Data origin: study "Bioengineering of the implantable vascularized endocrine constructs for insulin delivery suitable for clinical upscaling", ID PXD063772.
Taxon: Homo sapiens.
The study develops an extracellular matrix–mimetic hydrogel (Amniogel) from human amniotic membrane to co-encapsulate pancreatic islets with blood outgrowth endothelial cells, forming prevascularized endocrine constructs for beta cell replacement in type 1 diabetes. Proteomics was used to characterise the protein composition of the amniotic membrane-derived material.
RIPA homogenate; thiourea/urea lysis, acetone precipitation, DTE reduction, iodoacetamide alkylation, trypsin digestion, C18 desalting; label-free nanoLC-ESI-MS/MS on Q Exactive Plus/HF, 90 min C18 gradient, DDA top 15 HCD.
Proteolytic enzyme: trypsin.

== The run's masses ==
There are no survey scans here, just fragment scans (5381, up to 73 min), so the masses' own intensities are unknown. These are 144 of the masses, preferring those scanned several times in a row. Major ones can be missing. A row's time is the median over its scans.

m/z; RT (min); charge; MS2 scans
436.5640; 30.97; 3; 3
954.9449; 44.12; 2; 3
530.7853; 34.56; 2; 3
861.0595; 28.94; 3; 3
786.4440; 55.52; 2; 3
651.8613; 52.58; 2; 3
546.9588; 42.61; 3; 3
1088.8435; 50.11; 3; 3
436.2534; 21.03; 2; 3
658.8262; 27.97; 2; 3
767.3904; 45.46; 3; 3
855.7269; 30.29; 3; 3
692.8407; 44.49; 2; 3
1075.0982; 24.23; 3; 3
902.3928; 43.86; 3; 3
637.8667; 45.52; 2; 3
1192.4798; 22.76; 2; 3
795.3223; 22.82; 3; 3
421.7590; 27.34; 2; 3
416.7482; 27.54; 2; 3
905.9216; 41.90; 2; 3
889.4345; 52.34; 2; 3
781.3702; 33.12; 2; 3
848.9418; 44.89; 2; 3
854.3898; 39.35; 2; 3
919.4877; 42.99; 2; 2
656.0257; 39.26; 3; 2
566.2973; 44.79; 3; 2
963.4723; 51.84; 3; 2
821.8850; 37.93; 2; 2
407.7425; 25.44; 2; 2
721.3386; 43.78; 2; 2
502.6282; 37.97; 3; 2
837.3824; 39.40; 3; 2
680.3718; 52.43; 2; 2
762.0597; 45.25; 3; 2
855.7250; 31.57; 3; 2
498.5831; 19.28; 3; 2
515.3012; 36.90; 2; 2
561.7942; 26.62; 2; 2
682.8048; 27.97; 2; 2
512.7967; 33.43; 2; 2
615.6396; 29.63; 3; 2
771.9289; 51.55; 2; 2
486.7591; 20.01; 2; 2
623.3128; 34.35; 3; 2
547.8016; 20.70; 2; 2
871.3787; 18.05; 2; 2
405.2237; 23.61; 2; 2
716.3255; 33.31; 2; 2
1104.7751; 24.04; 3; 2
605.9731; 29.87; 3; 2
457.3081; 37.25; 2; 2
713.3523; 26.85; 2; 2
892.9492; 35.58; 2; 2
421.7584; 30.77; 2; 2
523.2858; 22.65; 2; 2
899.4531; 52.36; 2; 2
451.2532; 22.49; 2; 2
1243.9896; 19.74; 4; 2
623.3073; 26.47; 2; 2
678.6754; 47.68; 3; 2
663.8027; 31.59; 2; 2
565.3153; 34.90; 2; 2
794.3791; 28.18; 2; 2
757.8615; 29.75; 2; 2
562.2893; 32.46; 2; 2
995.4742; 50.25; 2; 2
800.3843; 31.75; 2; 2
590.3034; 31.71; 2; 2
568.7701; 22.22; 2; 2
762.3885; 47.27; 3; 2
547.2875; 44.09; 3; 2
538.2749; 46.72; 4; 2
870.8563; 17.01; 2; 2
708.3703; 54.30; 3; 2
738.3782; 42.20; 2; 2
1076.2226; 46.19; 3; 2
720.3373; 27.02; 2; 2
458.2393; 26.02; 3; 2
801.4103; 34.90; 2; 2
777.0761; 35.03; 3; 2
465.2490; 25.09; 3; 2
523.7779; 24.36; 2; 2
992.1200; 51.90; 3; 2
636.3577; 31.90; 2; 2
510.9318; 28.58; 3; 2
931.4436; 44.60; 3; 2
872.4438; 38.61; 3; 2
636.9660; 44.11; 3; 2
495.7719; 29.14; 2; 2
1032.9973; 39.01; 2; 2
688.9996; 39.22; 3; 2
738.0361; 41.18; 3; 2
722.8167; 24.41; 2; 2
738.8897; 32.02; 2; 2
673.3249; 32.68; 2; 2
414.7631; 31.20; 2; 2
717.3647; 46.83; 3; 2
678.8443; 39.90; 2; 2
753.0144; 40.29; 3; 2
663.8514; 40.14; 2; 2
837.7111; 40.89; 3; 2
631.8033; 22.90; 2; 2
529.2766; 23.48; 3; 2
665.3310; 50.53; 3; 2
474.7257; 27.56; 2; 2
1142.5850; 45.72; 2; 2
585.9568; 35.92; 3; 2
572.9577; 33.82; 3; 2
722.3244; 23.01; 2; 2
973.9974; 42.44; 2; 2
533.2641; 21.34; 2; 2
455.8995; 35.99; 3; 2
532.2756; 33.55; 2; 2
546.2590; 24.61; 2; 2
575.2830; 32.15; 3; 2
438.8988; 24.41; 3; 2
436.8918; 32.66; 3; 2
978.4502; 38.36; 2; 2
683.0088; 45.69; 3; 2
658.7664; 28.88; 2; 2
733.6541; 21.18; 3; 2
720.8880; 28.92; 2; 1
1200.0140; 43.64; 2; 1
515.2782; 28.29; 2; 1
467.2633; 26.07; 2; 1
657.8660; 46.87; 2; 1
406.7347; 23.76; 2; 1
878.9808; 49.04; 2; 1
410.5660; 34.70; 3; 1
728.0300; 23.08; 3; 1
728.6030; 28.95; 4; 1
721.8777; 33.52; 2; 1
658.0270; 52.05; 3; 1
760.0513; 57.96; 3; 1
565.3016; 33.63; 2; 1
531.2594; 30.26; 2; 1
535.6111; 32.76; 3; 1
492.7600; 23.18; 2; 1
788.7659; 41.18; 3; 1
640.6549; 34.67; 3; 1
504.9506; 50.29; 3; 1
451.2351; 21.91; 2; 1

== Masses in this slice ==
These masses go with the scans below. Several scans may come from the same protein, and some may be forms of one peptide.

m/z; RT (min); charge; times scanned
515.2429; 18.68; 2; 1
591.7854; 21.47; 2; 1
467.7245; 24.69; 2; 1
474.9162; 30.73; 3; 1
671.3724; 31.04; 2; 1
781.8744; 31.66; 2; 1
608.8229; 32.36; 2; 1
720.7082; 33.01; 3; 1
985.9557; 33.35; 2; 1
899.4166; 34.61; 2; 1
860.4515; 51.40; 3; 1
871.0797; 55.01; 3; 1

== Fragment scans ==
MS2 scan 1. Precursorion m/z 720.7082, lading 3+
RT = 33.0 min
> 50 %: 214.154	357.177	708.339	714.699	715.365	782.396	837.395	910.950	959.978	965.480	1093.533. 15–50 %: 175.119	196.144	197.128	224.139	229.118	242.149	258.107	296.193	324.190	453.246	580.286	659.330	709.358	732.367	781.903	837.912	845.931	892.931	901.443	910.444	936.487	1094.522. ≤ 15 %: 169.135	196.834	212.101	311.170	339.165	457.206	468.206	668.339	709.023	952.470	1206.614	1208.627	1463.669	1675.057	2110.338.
Best hit: QLVEQVEQIQKEQNYQR
How sure: 0.99
Lower-ranked matches: -
Source protein: Transmembrane emp24 domain-containing protein 9 (TMED9, Q9BVK6)
Peak identities: 175.119 = y1 +R, 580.286 = y4 +NYQ, 708.339 = y5 +Q, 837.395 = y6 +E, 965.480 = y7 +K, 1093.533 = y8 +Q, 1206.614 = y9 +I, 732.367 = y11^2+ +EQ, 781.903 = y12^2+ +V, 845.931 = y13^2+ +Q, 910.444 = y14^2+ +E, 959.978 = y15^2+ +V, 242.149 = b2 +QL, 659.330 = y10-NH3^2+, 901.443 = y14-H2O^2+, 224.139 = b2-H2O, 324.190 = b3-NH3, 936.487 = b8-H2O, 782.396 = b13-NH3^2+, 214.154 = a2, 714.699 = parent-H2O^3+, 229.118 = int VE, 258.107 = int EQ, 339.165 = int VEQ-H2O, 357.177 = int VEQ

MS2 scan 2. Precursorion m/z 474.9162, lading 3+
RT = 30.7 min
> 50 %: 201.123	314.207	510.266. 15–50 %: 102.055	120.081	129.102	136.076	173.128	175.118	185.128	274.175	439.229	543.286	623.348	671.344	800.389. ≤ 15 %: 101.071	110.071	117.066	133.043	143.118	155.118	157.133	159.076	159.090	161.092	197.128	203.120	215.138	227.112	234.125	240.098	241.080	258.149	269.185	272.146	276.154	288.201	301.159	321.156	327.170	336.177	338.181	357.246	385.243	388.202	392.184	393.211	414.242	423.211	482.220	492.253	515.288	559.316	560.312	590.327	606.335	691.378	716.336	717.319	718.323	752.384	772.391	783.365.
Best hit: TVIADQFTVC(+57.02)LR
How sure: 0.65
Lower-ranked matches: -
Source protein: Non-lysosomal glucosylceramidase (GBA2, Q9HCG7), if the peptide is right
Peak identities: 175.118 = y1 +R, 288.201 = y2 +L, 201.123 = b2 +TV, 314.207 = b3 +I, 385.243 = b4 +A, 173.128 = a2, 357.246 = a4, 101.071 = imm Q, 120.081 = imm F, 133.043 = imm C(cam)

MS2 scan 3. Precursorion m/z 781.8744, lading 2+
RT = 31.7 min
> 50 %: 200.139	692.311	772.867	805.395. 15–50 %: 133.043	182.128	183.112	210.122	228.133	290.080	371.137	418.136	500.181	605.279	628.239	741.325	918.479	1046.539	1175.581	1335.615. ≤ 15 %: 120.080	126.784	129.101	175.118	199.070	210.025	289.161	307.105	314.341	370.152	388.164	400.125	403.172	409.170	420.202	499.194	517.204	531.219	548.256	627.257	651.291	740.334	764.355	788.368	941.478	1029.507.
Best hit: QVC(+57.02)EQLISGQMNR
How sure: 0.99
Lower-ranked matches: -
Source protein: Collagen alpha-1(XII) chain (COL12A1, Q99715)
Peak identities: 175.118 = y1 +R, 289.161 = y2 +N, 420.202 = y3 +M, 548.256 = y4 +Q, 605.279 = y5 +G, 692.311 = y6 +S, 805.395 = y7 +I, 918.479 = y8 +L, 1046.539 = y9 +Q, 1175.581 = y10 +E, 1335.615 = y11 +C(+57.02), 228.133 = b2 +QV, 388.164 = b3 +C(+57.02), 517.204 = b4 +E, 403.172 = y3-NH3, 788.368 = y7-NH3, 1029.507 = y9-NH3, 210.122 = b2-H2O, 370.152 = b3-H2O, 371.137 = b3-NH3, 499.194 = b4-H2O, 500.181 = b4-NH3, 627.257 = b5-H2O, 628.239 = b5-NH3, 740.334 = b6-H2O, 741.325 = b6-NH3, 200.139 = a2, 772.867 = parent-H2O^2+, 290.080 = int C(+57.02)E, 400.125 = int C(+57.02)EQ-H2O, 418.136 = int C(+57.02)EQ, 531.219 = int C(+57.02)EQL, 133.043 = imm C(cam)

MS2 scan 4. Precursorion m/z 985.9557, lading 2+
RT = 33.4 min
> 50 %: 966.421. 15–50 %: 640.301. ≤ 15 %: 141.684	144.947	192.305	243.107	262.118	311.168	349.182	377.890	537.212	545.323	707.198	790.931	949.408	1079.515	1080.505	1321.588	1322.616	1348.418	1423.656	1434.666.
Best hit: FNQM(+15.99)LNQIPNDYQSSR
How sure: 0.90
Lower-ranked matches: -
Source protein: Collagen alpha-1(XII) chain (COL12A1, Q99715)
Peak identities: 349.182 = y3 +SSR, 640.301 = y5 +YQ, 966.421 = y8 +PND, 1079.515 = y9 +I, 1321.588 = y11 +NQ, 262.118 = b2 +FN, 537.212 = b4 +QM(+15.99), 949.408 = y8-NH3, 243.107 = int NQ

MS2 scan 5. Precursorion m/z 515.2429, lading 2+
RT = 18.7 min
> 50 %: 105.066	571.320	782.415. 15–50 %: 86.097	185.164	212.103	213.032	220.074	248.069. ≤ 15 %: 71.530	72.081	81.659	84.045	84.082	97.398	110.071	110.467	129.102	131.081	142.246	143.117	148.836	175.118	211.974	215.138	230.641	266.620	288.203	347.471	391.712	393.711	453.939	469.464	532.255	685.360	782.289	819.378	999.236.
Best hit: SC(+57.02)PNPGEIR
How sure: 0.99
Lower-ranked matches: -
Source protein: Complement decay-accelerating factor (CD55, P08174)
Peak identities: 175.118 = y1 +R, 288.203 = y2 +I, 571.320 = y5 +PGE, 685.360 = y6 +N, 782.415 = y7 +P, 391.712 = y7^2+, 248.069 = b2 +SC(+57.02), 220.074 = a2, 212.103 = int PN, 84.045 = imm E-H2O, 86.097 = imm L/I

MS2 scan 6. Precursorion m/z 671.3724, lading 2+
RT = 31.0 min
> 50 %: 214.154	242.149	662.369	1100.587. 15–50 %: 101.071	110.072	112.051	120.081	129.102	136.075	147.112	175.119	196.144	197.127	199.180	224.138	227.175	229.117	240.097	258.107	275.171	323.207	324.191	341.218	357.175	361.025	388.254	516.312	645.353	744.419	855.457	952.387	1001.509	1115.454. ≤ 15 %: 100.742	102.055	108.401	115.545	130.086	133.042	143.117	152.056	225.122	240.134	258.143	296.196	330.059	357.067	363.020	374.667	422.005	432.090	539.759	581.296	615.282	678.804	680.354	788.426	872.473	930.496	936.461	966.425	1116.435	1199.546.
Best hit: QLVEQVEQIQK
How sure: 0.99
Lower-ranked matches: -
Source protein: Transmembrane emp24 domain-containing protein 9 (TMED9, Q9BVK6)
Peak identities: 147.112 = y1 +K, 275.171 = y2 +Q, 388.254 = y3 +I, 516.312 = y4 +Q, 645.353 = y5 +E, 744.419 = y6 +V, 872.473 = y7 +Q, 1001.509 = y8 +E, 1100.587 = y9 +V, 242.149 = b2 +QL, 341.218 = b3 +V, 129.102 = y1-H2O, 130.086 = y1-NH3, 258.143 = y2-NH3, 855.457 = y7-NH3, 224.138 = b2-H2O, 225.122 = b2-NH3, 323.207 = b3-H2O, 324.191 = b3-NH3, 581.296 = b5-NH3, 680.354 = b6-NH3, 936.461 = b8-H2O, 101.071 = a1, 214.154 = a2, 662.369 = parent-H2O^2+, 229.117 = int VE, 240.097 = int EQ-H2O, 258.107 = int EQ, 357.175 = int VEQ, 102.055 = imm E

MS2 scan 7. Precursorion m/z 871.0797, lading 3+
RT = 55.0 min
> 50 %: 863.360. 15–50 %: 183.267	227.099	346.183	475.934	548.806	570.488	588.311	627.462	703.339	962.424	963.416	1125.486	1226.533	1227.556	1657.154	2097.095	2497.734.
Best hit: KEPEAFDWSPVVTYVC(+57.02)DLEGNR
How sure: 0.90
Lower-ranked matches: -
Source protein: Nicotinamide N-methyltransferase (NNMT, P40261)
Peak identities: 346.183 = y3 +GNR, 588.311 = y5 +LE, 703.339 = y6 +D, 863.360 = y7 +C(+57.02), 962.424 = y8 +V, 1125.486 = y9 +Y, 1226.533 = y10 +T, 227.099 = int EP

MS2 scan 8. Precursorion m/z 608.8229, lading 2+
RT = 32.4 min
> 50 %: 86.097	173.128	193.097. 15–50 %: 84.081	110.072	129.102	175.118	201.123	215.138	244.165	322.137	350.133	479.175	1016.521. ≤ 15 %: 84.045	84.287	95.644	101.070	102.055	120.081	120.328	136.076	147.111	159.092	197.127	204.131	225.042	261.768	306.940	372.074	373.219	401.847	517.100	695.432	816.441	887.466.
Best hit: unknown

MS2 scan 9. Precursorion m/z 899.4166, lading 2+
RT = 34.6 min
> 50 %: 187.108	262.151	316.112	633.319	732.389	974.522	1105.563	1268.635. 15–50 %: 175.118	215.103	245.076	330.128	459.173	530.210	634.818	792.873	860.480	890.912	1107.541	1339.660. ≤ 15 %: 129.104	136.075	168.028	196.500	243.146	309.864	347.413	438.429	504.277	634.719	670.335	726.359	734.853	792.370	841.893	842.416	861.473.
Best hit: DVDEAYMNKVELESR
How sure: 0.99
Lower-ranked matches: -
Source protein: Keratin, type II cytoskeletal 8 (KRT8, P05787) (or a close relative)
Peak identities: 175.118 = y1 +R, 262.151 = y2 +S, 504.277 = y4 +LE, 633.319 = y5 +E, 732.389 = y6 +V, 860.480 = y7 +K, 974.522 = y8 +N, 1105.563 = y9 +M, 1268.635 = y10 +Y, 634.818 = y10^2+, 1339.660 = y11 +A, 670.335 = y11^2+, 734.853 = y12^2+ +E, 792.370 = y13^2+ +D, 841.893 = y14^2+ +V, 215.103 = b2 +DV, 330.128 = b3 +D, 459.173 = b4 +E, 530.210 = b5 +A, 187.108 = a2, 890.912 = parent-NH3^2+, 243.146 = int NK, 245.076 = int DE, 316.112 = int DEA, 136.075 = imm Y, 792.873 = y13^2+ 13C

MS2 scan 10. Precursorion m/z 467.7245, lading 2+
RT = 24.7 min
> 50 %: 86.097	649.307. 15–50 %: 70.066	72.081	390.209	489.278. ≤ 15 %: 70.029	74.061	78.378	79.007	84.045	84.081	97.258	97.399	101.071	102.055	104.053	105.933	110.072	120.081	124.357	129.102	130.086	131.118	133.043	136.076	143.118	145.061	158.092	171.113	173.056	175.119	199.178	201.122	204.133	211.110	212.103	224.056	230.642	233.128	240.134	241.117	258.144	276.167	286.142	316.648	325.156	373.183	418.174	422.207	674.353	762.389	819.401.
Best hit: not identified

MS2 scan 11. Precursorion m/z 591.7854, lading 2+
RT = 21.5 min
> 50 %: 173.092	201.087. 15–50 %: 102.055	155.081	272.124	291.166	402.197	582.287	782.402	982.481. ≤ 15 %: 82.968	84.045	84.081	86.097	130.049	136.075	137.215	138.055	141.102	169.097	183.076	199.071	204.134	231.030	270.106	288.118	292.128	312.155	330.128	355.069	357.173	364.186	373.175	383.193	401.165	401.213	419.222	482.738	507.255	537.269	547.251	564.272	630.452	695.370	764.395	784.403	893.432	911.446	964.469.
Best hit: AETQAEPPSVGP
How sure: 0.60
Lower-ranked matches: -
Source protein: Conserved oligomeric Golgi complex subunit 8 (COG8, Q96MW5), if the peptide is right
Peak identities: 173.092 = y2 +GP, 982.481 = y10, 201.087 = b2 +AE, 155.081 = y2-H2O, 964.469 = y10-H2O, 183.076 = b2-H2O, 84.045 = imm E-H2O, 102.055 = imm E

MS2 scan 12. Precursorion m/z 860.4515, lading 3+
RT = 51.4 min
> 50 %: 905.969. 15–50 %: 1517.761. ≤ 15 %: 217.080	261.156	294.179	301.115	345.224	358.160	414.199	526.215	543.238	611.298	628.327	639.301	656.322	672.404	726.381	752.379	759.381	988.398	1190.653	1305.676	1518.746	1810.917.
Best hit: IEDANLIPPVPDDKFQDLVDAVR
How sure: 0.90
Lower-ranked matches: -
Source protein: Thrombospondin-1 (THBS1, P07996)
Peak identities: 345.224 = y3 +AVR, 672.404 = y6 +LVD, 1190.653 = y10, 1305.676 = y11 +D, 759.381 = y13^2+ +PD, 1810.917 = y16 +PPV, 905.969 = y16^2+, 358.160 = b3 +IED, 543.238 = b5 +AN, 656.322 = b6 +L, 526.215 = b5-NH3, 639.301 = b6-NH3, 752.379 = b7-NH3, 628.327 = a6, 294.179 = int PPV, 301.115 = int DAN, 414.199 = int DANL

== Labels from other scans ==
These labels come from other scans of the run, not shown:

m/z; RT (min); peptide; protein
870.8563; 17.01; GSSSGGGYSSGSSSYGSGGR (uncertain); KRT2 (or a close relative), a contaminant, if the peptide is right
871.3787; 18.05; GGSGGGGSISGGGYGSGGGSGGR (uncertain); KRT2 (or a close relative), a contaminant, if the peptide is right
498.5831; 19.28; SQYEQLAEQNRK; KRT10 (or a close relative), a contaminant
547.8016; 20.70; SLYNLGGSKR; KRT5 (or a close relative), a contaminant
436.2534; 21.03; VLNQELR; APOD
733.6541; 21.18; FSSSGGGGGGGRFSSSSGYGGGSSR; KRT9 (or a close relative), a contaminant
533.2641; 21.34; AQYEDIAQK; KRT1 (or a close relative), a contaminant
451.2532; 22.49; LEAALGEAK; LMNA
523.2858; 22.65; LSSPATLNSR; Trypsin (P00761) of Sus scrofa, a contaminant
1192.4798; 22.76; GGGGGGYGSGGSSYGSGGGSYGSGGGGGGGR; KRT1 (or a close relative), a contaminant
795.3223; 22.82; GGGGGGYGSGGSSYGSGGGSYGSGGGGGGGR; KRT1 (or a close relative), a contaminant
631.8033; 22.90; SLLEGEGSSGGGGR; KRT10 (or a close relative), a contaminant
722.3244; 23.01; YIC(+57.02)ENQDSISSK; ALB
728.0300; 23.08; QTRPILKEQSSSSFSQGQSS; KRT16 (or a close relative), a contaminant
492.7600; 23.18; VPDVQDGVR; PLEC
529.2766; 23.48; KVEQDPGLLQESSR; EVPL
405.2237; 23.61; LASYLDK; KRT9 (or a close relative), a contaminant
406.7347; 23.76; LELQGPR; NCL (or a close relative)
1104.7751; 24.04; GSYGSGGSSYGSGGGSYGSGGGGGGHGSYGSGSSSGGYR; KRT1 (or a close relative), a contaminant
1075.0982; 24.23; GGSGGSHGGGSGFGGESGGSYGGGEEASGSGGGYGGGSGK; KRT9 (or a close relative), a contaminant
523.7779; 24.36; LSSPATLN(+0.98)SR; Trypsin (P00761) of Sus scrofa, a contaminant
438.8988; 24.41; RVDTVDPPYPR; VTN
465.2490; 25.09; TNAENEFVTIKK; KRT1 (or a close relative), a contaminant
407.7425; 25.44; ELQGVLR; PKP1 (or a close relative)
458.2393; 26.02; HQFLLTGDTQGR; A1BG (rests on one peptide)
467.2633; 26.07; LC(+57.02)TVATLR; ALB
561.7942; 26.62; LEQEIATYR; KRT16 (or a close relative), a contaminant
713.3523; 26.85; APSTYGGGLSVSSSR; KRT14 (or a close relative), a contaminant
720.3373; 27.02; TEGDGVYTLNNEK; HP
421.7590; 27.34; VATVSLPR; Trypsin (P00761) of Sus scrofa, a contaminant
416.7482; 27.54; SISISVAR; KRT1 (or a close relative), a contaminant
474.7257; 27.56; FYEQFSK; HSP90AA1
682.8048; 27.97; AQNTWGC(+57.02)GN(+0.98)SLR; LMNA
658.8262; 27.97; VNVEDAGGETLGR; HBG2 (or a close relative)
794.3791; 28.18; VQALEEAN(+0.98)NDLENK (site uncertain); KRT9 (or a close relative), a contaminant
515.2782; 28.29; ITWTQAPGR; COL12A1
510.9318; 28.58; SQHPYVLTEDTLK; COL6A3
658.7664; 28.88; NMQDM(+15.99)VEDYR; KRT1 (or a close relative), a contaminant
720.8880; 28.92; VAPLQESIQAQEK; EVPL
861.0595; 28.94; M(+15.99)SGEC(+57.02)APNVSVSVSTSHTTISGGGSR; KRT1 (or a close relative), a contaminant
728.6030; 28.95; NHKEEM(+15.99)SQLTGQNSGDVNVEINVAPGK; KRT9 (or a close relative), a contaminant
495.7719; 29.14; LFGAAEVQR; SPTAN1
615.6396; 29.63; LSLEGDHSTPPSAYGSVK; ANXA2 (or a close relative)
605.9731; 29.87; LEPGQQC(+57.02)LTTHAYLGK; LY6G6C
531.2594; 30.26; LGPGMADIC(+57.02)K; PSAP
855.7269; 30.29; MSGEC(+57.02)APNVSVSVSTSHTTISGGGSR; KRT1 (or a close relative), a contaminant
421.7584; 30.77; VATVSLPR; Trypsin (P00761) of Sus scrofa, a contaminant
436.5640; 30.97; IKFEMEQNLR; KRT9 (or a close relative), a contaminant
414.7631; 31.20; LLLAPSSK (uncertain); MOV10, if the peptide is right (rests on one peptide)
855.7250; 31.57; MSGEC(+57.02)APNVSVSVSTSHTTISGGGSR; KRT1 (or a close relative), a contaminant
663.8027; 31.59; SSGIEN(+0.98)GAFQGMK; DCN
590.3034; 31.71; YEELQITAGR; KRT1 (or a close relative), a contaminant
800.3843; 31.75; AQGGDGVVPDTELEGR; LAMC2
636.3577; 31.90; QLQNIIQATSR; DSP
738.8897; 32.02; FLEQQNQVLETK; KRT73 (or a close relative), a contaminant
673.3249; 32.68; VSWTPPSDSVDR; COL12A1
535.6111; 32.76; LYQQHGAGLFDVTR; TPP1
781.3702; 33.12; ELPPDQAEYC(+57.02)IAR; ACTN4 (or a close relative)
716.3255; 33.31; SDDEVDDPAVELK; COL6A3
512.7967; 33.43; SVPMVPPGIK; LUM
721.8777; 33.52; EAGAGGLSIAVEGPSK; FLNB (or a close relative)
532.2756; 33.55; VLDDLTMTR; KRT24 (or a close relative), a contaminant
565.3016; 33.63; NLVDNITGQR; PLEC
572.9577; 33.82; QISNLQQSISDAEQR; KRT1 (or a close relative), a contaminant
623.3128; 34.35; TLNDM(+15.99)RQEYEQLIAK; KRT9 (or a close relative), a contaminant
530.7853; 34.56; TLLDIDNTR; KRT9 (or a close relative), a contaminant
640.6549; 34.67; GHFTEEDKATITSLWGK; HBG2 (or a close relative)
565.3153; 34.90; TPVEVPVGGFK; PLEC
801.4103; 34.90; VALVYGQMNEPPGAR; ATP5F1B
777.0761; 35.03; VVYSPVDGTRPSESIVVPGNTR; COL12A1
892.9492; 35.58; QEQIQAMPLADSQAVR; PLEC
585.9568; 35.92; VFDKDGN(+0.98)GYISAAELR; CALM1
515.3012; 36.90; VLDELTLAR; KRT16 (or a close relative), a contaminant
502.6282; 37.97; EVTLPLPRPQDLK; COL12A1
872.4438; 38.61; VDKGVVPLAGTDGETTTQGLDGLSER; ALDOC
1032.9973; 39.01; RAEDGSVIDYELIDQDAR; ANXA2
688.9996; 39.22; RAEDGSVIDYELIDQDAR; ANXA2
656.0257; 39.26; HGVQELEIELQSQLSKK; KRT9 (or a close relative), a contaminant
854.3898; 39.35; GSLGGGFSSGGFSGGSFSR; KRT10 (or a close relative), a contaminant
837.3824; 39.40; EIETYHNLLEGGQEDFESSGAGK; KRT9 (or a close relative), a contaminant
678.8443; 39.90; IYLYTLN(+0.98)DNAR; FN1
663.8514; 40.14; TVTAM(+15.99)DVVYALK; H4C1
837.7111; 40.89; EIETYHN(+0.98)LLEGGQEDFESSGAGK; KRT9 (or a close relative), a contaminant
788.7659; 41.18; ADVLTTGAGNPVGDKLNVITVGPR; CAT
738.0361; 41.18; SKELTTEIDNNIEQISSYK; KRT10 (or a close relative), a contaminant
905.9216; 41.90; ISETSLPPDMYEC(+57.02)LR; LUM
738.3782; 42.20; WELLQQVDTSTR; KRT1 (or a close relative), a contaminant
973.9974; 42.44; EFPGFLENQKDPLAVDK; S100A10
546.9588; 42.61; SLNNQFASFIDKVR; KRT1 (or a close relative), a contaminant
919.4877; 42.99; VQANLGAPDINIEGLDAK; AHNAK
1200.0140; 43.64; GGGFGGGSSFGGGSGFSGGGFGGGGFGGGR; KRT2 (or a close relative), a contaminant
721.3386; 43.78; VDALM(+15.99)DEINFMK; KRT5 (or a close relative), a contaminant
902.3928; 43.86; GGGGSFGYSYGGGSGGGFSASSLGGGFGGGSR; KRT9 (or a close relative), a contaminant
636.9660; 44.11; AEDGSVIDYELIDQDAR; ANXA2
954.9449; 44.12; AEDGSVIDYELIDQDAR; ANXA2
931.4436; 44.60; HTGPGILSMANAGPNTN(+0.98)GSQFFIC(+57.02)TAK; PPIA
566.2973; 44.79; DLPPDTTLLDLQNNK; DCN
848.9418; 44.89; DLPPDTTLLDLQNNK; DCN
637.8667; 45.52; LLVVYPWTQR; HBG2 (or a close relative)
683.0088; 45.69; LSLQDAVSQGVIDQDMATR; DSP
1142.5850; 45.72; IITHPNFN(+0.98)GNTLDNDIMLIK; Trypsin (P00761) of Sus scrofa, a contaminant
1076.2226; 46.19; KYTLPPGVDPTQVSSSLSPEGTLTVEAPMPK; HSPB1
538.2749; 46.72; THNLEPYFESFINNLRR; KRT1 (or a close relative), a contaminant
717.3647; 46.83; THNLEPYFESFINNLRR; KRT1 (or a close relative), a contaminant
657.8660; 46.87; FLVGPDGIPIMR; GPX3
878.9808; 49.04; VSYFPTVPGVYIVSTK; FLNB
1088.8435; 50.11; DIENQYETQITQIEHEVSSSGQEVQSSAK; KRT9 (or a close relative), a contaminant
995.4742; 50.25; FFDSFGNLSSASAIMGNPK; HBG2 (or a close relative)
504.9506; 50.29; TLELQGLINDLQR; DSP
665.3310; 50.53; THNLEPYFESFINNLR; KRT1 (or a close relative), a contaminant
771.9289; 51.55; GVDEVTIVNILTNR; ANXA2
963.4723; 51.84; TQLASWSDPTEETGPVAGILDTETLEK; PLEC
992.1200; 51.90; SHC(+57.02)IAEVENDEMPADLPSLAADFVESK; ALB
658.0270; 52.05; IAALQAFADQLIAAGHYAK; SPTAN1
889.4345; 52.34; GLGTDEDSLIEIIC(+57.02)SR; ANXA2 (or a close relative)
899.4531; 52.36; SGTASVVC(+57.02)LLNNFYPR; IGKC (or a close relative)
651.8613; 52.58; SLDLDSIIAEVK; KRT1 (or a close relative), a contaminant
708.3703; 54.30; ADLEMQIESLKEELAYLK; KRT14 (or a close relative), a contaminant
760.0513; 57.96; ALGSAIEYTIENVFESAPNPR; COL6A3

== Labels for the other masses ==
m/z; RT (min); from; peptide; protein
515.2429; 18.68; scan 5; SC(+57.02)PNPGEIR; CD55
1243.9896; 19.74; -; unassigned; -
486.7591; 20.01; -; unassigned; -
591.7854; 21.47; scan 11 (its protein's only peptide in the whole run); AETQAEPPSVGP (uncertain); COG8, if the peptide is right (rests on one peptide)
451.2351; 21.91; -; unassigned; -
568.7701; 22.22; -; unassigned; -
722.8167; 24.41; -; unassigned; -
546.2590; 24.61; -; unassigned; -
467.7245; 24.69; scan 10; unassigned; -
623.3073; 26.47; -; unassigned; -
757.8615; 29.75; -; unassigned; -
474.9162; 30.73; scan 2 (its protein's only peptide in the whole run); TVIADQFTVC(+57.02)LR (uncertain); GBA2, if the peptide is right (rests on one peptide)
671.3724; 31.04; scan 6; QLVEQVEQIQK; TMED9
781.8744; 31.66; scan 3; QVC(+57.02)EQLISGQMNR; COL12A1
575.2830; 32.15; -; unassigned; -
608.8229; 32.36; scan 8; unassigned; -
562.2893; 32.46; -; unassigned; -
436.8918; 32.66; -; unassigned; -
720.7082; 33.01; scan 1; QLVEQVEQIQKEQNYQR; TMED9
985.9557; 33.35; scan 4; FNQM(+15.99)LNQIPNDYQSSR; COL12A1
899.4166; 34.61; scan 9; DVDEAYMNKVELESR; KRT8 (or a close relative)
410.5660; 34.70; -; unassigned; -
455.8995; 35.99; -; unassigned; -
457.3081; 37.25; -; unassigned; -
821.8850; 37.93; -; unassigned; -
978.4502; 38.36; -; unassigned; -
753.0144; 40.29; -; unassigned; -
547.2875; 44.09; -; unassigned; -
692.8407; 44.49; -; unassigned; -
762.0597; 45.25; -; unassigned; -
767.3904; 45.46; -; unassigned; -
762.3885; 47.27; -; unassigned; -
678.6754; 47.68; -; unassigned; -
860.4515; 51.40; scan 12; IEDANLIPPVPDDKFQDLVDAVR; THBS1
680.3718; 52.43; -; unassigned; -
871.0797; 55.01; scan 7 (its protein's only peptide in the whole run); KEPEAFDWSPVVTYVC(+57.02)DLEGNR; NNMT (rests on one peptide)
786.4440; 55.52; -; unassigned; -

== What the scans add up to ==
- Scans 1 and 6: 2 peptides of Transmembrane emp24 domain-containing protein 9 (TMED9, Q9BVK6). These scans cover residues 170-186 of its 235 residues.
- Scans 3 and 4: 2 peptides of Collagen alpha-1(XII) chain (COL12A1, Q99715). These scans cover residues 2910-2938 of its 3063 residues.